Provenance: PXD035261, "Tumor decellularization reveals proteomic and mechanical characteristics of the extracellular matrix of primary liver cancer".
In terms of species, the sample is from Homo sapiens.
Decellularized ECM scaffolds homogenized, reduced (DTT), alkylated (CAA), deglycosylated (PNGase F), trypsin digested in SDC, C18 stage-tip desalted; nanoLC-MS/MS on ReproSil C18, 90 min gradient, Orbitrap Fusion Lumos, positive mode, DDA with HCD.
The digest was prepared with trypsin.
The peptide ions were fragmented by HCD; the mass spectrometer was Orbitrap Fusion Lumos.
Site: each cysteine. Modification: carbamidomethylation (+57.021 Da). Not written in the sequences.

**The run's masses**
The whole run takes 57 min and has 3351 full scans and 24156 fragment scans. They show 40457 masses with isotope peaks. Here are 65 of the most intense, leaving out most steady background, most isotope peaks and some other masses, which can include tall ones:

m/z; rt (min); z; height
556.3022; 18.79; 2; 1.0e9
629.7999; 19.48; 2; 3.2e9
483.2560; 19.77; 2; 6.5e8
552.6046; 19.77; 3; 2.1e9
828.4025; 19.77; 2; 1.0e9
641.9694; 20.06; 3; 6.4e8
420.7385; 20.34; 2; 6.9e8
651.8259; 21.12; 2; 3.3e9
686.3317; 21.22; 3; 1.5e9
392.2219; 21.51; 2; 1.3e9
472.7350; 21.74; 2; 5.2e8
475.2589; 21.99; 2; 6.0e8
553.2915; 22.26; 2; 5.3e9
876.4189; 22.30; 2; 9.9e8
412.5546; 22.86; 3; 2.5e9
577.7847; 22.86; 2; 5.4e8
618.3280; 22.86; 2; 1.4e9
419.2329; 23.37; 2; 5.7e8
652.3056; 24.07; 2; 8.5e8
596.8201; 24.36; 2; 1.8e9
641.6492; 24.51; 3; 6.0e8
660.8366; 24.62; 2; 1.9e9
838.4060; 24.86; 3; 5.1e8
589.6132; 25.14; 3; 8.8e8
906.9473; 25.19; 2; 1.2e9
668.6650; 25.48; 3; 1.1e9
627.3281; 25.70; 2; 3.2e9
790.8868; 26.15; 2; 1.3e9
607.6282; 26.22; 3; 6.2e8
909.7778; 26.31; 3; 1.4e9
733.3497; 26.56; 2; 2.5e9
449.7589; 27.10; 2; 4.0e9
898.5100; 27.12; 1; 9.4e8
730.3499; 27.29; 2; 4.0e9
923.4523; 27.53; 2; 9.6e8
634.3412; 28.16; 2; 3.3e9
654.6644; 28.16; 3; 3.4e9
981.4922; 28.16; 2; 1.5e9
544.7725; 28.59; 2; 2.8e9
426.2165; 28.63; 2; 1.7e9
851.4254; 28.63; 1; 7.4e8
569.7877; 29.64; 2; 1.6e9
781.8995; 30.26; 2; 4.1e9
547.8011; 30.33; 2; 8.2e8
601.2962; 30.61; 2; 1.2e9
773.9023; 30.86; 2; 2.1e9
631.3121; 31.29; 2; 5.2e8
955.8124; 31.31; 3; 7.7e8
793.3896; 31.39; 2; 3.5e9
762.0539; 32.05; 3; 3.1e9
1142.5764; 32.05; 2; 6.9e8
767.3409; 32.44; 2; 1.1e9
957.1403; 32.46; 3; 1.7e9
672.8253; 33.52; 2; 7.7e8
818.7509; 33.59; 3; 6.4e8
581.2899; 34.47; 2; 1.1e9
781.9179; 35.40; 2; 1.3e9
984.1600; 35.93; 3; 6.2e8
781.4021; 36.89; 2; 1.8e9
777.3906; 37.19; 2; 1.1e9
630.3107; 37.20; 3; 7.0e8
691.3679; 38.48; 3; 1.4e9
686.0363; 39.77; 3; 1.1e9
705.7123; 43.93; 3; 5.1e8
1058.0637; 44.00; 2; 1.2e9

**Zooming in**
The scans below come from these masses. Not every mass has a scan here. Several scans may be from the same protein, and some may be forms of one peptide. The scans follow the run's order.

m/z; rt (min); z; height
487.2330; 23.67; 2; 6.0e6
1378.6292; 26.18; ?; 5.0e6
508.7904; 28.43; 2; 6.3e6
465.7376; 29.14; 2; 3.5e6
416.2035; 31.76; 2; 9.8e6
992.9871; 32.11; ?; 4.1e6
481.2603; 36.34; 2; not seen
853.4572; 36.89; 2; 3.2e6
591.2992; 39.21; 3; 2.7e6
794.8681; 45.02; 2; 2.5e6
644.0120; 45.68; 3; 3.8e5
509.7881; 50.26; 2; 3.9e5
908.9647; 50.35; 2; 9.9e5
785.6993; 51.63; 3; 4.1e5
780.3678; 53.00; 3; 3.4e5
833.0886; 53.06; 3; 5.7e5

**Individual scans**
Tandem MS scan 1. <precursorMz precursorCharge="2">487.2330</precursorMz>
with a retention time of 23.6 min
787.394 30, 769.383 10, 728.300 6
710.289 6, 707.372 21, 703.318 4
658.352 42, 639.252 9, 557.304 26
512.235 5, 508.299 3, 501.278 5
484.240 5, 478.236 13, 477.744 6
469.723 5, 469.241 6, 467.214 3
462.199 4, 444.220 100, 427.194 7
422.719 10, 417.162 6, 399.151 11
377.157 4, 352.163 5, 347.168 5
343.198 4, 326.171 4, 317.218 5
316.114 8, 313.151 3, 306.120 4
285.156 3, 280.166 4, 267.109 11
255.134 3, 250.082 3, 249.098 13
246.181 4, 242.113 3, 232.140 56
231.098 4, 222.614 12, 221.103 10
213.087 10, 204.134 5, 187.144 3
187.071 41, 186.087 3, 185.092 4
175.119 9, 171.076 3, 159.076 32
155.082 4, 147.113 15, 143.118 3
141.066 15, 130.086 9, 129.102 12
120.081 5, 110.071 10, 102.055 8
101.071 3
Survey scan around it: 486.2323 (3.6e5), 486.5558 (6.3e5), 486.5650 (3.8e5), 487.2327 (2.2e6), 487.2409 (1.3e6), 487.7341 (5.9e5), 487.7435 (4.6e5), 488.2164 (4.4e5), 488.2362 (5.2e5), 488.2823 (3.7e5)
Assignments:
175.12,y1
232.14,y2
347.17,y3
444.22,y4
222.61,y4^2+
557.30,y5
658.35,y6
787.39,y7
187.07,b2
316.11,b3
417.16,b4
427.19,y4-NH3
769.38,y7-H2O
399.15,b4-H2O
512.24,b5-H2O
159.08,a2
185.09,int. PD-CO
213.09,int. PD
231.10,int. ET
326.17,int. LPD
102.06,imm E
Shortlist:
  GEETLPDGR	almost certain

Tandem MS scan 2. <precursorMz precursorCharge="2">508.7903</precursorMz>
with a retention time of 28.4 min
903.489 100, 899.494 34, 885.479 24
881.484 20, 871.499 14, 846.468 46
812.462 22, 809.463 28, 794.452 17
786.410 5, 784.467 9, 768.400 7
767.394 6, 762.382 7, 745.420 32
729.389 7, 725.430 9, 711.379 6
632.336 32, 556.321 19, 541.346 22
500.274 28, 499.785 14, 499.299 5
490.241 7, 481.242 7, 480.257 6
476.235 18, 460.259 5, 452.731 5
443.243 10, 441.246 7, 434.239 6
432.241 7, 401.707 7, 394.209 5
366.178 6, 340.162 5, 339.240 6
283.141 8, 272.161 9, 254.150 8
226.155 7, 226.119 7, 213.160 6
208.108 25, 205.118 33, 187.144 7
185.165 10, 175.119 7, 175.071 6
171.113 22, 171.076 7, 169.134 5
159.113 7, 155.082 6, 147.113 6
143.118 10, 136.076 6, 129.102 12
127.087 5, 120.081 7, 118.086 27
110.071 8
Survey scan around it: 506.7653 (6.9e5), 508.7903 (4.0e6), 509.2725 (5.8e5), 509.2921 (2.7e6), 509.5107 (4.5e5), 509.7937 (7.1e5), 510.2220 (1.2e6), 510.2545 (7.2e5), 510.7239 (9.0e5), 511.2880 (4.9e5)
Assignments:
118.09,y1
205.12,y2
476.24,y5
632.34,y6
745.42,y7
846.47,y8
903.49,y9
171.11,b2
272.16,b3
541.35,b5
725.43,b7
812.46,b8
899.49,b9
885.48,y9-H2O
443.24,y9-H2O^2+
254.15,b3-H2O
794.45,b8-H2O
881.48,b9-H2O
441.25,b9-H2O^2+
143.12,a2
784.47,a8
871.50,a9
499.79,precursor-H2O^2+
500.27,precursor-NH3^2+
175.07,int. SS
Shortlist:
  LGTIRPSSSV	almost certain

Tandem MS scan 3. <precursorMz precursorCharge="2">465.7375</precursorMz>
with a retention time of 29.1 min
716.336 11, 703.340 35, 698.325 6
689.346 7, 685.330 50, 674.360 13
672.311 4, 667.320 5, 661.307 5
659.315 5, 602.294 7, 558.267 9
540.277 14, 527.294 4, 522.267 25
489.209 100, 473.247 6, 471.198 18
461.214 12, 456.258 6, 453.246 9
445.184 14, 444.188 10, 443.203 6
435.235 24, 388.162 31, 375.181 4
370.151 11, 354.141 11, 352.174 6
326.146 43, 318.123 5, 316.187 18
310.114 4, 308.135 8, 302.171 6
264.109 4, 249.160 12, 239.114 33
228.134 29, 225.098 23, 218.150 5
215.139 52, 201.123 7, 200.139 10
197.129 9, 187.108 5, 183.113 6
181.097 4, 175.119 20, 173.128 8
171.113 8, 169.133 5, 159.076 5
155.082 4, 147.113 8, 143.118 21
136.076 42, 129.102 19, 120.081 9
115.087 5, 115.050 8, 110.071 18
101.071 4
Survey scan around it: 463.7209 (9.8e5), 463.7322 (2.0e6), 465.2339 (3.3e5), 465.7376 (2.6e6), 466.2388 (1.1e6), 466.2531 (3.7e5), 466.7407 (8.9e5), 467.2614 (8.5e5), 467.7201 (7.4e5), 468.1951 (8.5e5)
Assignments:
215.14,y2
316.19,y3
453.25,y4
540.28,y5
703.34,y6
352.17,y6^2+
115.05,b2
228.13,b3
716.34,b7
197.13,y2-H2O
435.24,y4-H2O
522.27,y5-H2O
685.33,y6-H2O
698.33,b7-H2O
200.14,a3
308.14,int. SHT-H2O
326.15,int. SHT
370.15,int. YSH-H2O
388.16,int. YSH
489.21,int. YSHT
110.07,imm H
136.08,imm Y
Shortlist:
  GGIYSHTPV	almost certain

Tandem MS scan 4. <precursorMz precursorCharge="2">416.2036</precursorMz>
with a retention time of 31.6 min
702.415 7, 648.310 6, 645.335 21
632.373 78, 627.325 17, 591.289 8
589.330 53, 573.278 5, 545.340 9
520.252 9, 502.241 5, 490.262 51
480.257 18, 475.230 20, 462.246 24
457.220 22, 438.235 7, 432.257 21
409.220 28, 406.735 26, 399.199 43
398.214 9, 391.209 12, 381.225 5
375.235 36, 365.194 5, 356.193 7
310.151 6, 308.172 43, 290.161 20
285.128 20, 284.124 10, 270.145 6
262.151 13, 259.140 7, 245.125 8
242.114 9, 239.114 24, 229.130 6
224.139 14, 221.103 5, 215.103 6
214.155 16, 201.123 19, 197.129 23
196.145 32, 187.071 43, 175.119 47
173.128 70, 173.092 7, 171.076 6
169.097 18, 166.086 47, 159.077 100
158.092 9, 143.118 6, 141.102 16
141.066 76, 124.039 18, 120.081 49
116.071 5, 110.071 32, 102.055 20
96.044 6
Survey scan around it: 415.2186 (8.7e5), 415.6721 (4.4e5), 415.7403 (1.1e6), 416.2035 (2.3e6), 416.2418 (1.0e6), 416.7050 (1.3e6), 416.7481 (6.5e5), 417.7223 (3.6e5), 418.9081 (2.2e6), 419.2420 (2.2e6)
Assignments: no assignments
Shortlist: no confident match

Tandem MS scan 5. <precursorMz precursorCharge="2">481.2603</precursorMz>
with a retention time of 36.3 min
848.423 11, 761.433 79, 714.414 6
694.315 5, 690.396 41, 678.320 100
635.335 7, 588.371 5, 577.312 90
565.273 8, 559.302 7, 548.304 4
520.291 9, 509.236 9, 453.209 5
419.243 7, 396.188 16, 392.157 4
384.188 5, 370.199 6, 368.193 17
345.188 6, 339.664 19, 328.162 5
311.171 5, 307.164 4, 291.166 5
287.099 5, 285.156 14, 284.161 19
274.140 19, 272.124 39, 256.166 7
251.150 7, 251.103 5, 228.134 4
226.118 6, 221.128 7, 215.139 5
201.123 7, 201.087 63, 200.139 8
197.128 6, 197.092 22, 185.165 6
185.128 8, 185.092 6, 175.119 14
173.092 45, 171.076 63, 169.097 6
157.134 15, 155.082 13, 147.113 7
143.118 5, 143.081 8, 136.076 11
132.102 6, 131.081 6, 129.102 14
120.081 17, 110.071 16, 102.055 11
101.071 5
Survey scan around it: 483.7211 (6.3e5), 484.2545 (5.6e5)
Assignments:
175.12,y1
419.24,y3
520.29,y4
577.31,y5
690.40,y6
761.43,y7
201.09,b2
272.12,b3
559.30,y5-H2O
173.09,a2
102.06,imm E
Shortlist:
  AEALGTLMR	almost certain

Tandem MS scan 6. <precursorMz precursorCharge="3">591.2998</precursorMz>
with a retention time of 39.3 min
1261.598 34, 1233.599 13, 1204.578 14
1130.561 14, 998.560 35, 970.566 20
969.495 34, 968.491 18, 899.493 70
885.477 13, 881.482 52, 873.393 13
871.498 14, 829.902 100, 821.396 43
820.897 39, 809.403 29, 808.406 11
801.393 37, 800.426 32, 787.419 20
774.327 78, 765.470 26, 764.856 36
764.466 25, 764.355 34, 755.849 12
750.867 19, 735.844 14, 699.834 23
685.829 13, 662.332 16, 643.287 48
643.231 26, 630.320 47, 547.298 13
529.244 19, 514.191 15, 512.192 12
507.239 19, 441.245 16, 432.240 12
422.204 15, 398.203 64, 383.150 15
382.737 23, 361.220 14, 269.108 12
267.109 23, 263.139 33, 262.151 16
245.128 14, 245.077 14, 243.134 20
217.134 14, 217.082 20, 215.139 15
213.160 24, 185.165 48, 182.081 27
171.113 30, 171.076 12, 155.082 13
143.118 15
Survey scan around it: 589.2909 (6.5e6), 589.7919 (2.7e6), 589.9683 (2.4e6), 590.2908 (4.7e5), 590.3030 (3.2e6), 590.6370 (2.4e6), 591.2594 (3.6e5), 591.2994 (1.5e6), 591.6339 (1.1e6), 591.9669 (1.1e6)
Against scan 2, the neutral mass is about 755.31 Da heavier. Shared peaks include that scan's b2 and b9. Moved by the same mass: scan 2's y1 to 873.39 (y7 here).
Assignments:
398.20,y3
529.24,y4
643.29,y5
774.33,y6
873.39,y7
750.87,y13^2+
801.39,y14^2+
829.90,y15^2+
171.11,b2
899.49,b9
998.56,b10
820.90,b15^2+
243.13,y2-H2O
821.40,y15-NH3^2+
881.48,b9-H2O
441.25,b9-H2O^2+
143.12,a2
871.50,a9
970.57,a10
215.14,int. TI
267.11,int. HE
269.11,int. MH
383.15,int. NMH
512.19,int. NMHE
514.19,int. MNMH
Shortlist:
  LGTIRPSSSVMNMHEI	almost certain

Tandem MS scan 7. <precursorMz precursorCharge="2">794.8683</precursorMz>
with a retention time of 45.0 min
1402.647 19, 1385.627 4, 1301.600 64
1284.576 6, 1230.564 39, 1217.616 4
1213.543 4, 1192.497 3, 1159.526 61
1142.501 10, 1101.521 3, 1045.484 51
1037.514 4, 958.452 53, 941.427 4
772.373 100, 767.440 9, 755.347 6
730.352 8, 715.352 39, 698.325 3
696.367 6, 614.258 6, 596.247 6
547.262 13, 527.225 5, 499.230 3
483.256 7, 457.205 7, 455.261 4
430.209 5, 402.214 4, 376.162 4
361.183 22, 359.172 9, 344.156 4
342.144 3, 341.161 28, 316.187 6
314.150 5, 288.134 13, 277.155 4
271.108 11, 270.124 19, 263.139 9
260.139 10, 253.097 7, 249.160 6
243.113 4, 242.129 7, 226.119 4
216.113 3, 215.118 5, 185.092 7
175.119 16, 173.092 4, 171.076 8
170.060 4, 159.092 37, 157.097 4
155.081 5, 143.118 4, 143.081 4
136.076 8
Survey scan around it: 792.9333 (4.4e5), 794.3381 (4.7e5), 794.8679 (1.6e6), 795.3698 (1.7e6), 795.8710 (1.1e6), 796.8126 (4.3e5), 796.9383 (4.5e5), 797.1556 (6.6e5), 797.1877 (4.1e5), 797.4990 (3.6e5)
Assignments:
175.12,y1
361.18,y3
547.26,y4
715.35,y6
772.37,y7
958.45,y8
1045.48,y9
1159.53,y10
1230.56,y11
1301.60,y12
1402.65,y13
288.13,b2
359.17,b3
430.21,b4
344.16,y3-NH3
698.33,y6-NH3
755.35,y7-NH3
941.43,y8-NH3
1142.50,y10-NH3
1213.54,y11-NH3
1284.58,y12-NH3
1385.63,y13-NH3
270.12,b2-H2O
341.16,b3-H2O
527.23,b5-NH3
614.26,b6-NH3
260.14,a2
402.21,a4
143.08,int. AA
155.08,int. GP
173.09,int. TA
226.12,int. GPA
159.09,imm W
Shortlist:
  WTAANSWGPAWGER	almost certain

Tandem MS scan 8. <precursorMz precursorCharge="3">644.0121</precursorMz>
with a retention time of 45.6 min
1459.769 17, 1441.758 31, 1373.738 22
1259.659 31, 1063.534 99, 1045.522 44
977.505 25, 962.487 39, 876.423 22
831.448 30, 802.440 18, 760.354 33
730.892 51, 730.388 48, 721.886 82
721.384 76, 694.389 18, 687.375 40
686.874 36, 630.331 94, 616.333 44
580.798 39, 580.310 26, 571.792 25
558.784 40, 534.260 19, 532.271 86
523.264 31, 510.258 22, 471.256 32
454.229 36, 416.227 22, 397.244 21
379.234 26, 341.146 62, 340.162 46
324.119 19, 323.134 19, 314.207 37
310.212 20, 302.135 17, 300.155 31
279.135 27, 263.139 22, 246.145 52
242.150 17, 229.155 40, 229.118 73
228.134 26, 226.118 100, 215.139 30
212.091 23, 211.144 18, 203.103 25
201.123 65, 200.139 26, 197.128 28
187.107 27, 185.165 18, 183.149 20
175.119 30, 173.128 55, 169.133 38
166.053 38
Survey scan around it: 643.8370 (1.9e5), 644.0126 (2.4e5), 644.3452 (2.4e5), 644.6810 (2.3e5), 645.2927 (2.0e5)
Assignments:
246.15,y2
471.26,y4
187.11,b2
694.39,b7
831.45,b8
416.23,b8^2+
962.49,b9
1063.53,b10
532.27,b10^2+
580.80,b11^2+
1259.66,b12
630.33,b12^2+
686.87,b13^2+
1459.77,b14
730.39,b14^2+
228.13,y2-H2O
229.12,y2-NH3
454.23,y4-NH3
1045.52,b10-H2O
523.26,b10-H2O^2+
571.79,b11-H2O^2+
1441.76,b14-H2O
721.38,b14-H2O^2+
169.13,int. PV-CO
173.13,int. SI-CO
197.13,int. PV
201.12,int. SI
226.12,int. PQ
310.21,int. PVL
340.16,int. PQN
397.24,int. PVLS
687.38,b13^2+ iso1
721.89,b14-H2O^2+ iso1
730.89,b14^2+ iso1
Shortlist:
  VSIHSLGHMTPVLSPQNL	almost certain

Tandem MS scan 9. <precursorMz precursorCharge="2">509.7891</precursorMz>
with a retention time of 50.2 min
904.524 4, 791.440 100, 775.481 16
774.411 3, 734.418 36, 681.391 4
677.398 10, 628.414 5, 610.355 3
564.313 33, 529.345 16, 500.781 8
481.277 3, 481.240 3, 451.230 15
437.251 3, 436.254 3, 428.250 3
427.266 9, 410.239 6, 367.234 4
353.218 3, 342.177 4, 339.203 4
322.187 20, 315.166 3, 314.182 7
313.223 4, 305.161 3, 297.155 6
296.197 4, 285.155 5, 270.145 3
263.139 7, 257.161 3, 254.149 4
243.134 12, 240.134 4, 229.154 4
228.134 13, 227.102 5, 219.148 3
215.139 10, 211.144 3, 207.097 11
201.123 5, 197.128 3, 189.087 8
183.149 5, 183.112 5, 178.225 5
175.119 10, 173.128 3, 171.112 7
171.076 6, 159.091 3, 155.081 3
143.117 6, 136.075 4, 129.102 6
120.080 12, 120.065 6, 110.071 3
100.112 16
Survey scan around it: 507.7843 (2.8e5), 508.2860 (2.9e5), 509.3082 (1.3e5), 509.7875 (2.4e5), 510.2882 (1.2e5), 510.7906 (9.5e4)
Assignments:
175.12,y1
322.19,y2
451.23,y3
564.31,y4
677.40,y5
339.20,y5^2+
734.42,y6
791.44,y7
904.52,y8
481.28,y9^2+
228.13,b3
285.16,b4
342.18,b5
305.16,y2-NH3
774.41,y7-NH3
437.25,b6-H2O
257.16,a4
314.18,a5
500.78,precursor-H2O^2+
143.12,int. GL-CO
171.11,int. GL
215.14,int. LE-CO
243.13,int. LE
120.08,imm F
Shortlist:
  GGLGGLLEFR	almost certain

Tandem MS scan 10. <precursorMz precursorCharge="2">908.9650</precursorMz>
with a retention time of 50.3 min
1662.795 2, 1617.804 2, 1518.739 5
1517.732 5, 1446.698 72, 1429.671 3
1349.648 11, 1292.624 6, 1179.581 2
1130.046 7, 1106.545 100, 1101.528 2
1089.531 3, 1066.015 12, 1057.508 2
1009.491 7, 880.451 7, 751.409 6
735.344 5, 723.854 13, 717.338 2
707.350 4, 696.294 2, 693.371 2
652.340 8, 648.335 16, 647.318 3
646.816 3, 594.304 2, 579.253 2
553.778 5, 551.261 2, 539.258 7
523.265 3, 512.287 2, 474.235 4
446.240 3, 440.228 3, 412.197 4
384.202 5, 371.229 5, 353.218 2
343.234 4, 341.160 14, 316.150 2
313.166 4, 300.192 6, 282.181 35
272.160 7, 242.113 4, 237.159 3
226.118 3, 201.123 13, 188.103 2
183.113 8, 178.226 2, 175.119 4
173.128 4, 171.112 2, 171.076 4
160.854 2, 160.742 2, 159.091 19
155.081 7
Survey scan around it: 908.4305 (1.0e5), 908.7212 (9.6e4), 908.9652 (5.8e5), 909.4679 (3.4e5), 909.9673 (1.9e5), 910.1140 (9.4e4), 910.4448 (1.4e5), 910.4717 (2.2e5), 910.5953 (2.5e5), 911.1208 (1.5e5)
Assignments:
175.12,y1
539.26,y5
652.34,y6
751.41,y7
880.45,y8
1009.49,y9
1106.55,y10
553.78,y10^2+
1292.62,y11
646.82,y11^2+
1349.65,y12
1446.70,y13
723.85,y13^2+
1517.73,y14
201.12,b2
300.19,b3
371.23,b4
1429.67,y13-NH3
183.11,b2-H2O
282.18,b3-H2O
353.22,b4-H2O
693.37,b7-H2O
173.13,a2
343.23,a4
155.08,int. PG
171.11,int. VA
226.12,int. APG
272.16,int. TVA
341.16,int. PGW
412.20,int. APGW
696.29,int. PGWPEE
159.09,imm W
647.32,y11^2+ iso1
1518.74,y14 iso1
Shortlist:
  VTVAPGWPEEVLGSGYR	almost certain

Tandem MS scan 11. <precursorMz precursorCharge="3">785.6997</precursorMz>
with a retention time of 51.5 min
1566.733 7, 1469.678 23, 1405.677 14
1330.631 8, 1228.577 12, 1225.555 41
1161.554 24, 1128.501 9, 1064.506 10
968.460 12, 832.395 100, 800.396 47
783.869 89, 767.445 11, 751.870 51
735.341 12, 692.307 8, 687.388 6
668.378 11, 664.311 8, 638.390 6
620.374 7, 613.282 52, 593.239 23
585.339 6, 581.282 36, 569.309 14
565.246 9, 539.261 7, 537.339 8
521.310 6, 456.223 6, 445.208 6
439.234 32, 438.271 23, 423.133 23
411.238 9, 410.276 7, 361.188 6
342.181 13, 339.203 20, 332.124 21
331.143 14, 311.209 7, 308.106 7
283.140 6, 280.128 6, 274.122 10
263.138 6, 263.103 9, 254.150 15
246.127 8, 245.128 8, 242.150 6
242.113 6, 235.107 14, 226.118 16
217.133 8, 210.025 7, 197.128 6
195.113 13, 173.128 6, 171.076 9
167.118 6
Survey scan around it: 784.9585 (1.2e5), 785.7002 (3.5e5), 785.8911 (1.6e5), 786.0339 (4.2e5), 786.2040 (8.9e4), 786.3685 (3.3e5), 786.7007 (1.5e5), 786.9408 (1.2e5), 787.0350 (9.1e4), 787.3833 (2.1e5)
Assignments:
1128.50,y10
1225.56,y11
613.28,y11^2+
1469.68,y13
735.34,y13^2+
1566.73,y14
783.87,y14^2+
832.40,y15^2+
263.10,b2
423.13,b3
593.24,b5
692.31,b6
1064.51,y10-CH4SO
1161.55,y11-CH4SO
581.28,y11-CH4SO^2+
1405.68,y13-CH4SO
751.87,y14-CH4SO^2+
800.40,y15-CH4SO^2+
235.11,a2
565.25,a5
664.31,a6
254.15,int. GVP
331.14,int. CLG
339.20,int. PIQ
342.18,int. PPF
439.23,int. PPPF
Shortlist:
  DFCLGVPPPFPPIQGCM(+15.99)HGGR	more likely than not
  DFCLGVPPPFPP(+15.99)IQGCMHGGR	less likely
Same sequence; the site is what is uncertain.

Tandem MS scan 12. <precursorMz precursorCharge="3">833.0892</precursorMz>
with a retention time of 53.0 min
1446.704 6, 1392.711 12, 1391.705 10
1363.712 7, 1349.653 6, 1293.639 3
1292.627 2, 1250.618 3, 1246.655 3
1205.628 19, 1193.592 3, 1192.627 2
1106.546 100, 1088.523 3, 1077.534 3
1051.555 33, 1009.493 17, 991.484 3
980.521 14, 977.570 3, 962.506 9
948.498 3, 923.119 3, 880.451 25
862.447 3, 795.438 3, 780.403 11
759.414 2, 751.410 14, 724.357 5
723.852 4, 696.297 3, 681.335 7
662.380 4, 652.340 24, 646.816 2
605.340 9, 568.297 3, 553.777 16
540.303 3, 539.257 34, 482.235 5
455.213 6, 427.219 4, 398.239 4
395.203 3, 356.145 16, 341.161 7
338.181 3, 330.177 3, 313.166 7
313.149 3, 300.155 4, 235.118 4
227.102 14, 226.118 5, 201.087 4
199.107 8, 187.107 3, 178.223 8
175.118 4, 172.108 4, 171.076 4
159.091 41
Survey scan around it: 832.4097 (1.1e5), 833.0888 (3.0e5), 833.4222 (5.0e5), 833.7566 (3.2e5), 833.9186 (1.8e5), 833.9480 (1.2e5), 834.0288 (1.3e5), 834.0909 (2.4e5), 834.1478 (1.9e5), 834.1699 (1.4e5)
Compared with scan 10, this peptide measures about 680.33 Da heavier. Shared peaks include scan 10's y9, y10, y10^2+, y11, y11^2+, y12, y13 and y13^2+. Shifted by that mass: scan 10's b3 to 980.52 (b9 here), b4 to 1051.56 (b10 here).
Assignments:
175.12,y1
338.18,y2
395.20,y3
482.24,y4
539.26,y5
652.34,y6
751.41,y7
880.45,y8
1009.49,y9
1106.55,y10
553.78,y10^2+
1292.63,y11
646.82,y11^2+
1349.65,y12
1446.70,y13
723.85,y13^2+
201.09,b2
300.16,b3
681.34,b6
780.40,b7
980.52,b9
1051.56,b10
1205.63,b12
1391.71,b13
862.45,y8-H2O
991.48,y9-H2O
962.51,b9-H2O
1363.71,a13
199.11,int. PE-CO
226.12,int. APG
227.10,int. PE
235.12,int. PH
341.16,int. PGW
356.15,int. PEE
455.21,int. PEEV
568.30,int. PEEVL
605.34,int. PHVTVA
696.30,int. PGWPEE
159.09,imm W
724.36,y13^2+ iso1
1293.64,y11 iso1
1392.71,b13 iso1
Shortlist:
  AEVFPHVTVAPGWPEEVLGSGYR	almost certain

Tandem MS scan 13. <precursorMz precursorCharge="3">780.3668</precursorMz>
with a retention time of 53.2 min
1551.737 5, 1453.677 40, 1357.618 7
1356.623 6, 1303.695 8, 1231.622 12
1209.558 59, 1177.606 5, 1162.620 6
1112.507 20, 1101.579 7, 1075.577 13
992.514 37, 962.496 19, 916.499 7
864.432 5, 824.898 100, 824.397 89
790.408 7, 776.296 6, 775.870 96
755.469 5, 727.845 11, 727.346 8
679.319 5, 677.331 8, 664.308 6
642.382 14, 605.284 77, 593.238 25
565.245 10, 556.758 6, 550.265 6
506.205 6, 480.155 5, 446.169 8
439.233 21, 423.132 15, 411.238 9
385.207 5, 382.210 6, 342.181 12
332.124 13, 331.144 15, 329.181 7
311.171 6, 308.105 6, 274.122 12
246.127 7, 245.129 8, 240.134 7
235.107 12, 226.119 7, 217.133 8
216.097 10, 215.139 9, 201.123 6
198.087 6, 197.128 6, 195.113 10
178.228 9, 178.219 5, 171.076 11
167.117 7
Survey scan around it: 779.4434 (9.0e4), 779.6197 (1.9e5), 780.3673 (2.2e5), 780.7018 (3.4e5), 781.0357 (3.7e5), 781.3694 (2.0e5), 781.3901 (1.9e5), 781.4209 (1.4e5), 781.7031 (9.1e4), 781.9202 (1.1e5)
Assignments:
1112.51,y10
556.76,y10^2+
1209.56,y11
605.28,y11^2+
1356.62,y12
1453.68,y13
727.35,y13^2+
775.87,y14^2+
824.40,y15^2+
423.13,b3
593.24,b5
235.11,a2
565.25,a5
167.12,int. PP-CO
195.11,int. PP
197.13,int. VP
217.13,int. PF-CO
245.13,int. PF
246.13,int. CL-CO
274.12,int. CL
308.11,int. FC
331.14,int. CLG
342.18,int. PPF
439.23,int. PPPF
727.85,y13^2+ iso1
824.90,y15^2+ iso1
1357.62,y12 iso1
Shortlist:
  DFCLGVPPPFPPIQGCMHGGR	highly likely

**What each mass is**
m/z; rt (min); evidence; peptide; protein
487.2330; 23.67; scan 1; GEETLPDGR; TINAGL1
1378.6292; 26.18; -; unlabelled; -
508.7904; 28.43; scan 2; LGTIRPSSSV; TINAGL1
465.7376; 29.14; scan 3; GGIYSHTPV; TINAGL1
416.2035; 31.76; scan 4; unlabelled; -
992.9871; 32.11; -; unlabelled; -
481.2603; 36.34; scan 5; AEALGTLMR; PHGDH
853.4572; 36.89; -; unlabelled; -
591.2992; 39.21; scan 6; LGTIRPSSSVMNMHEI; TINAGL1
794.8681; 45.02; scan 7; WTAANSWGPAWGER; TINAGL1
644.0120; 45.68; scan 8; VSIHSLGHMTPVLSPQNL; TINAGL1
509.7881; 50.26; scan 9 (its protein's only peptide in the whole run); GGLGGLLEFR; BAAT (rests on one peptide)
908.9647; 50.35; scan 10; VTVAPGWPEEVLGSGYR; FAM151A
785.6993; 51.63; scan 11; DFCLGVPPPFPPIQGCM(+15.99)HGGR (site uncertain); TINAGL1
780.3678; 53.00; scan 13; DFCLGVPPPFPPIQGCMHGGR; TINAGL1
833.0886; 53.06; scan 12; AEVFPHVTVAPGWPEEVLGSGYR; FAM151A

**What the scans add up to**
- Scans 1, 2, 3, 6, 7, 8, 11 and 13: 7 peptides of Tubulointerstitial nephritis antigen-like (TINAGL1, Q9GZM7). These scans cover residues 90-110, 178-193, 242-259, 378-386, 408-416 and 421-434 of its 467 residues.
- Scans 10 and 12: 2 peptides of Protein FAM151A (FAM151A, Q8WW52). These scans cover residues 468-490 of its 585 residues.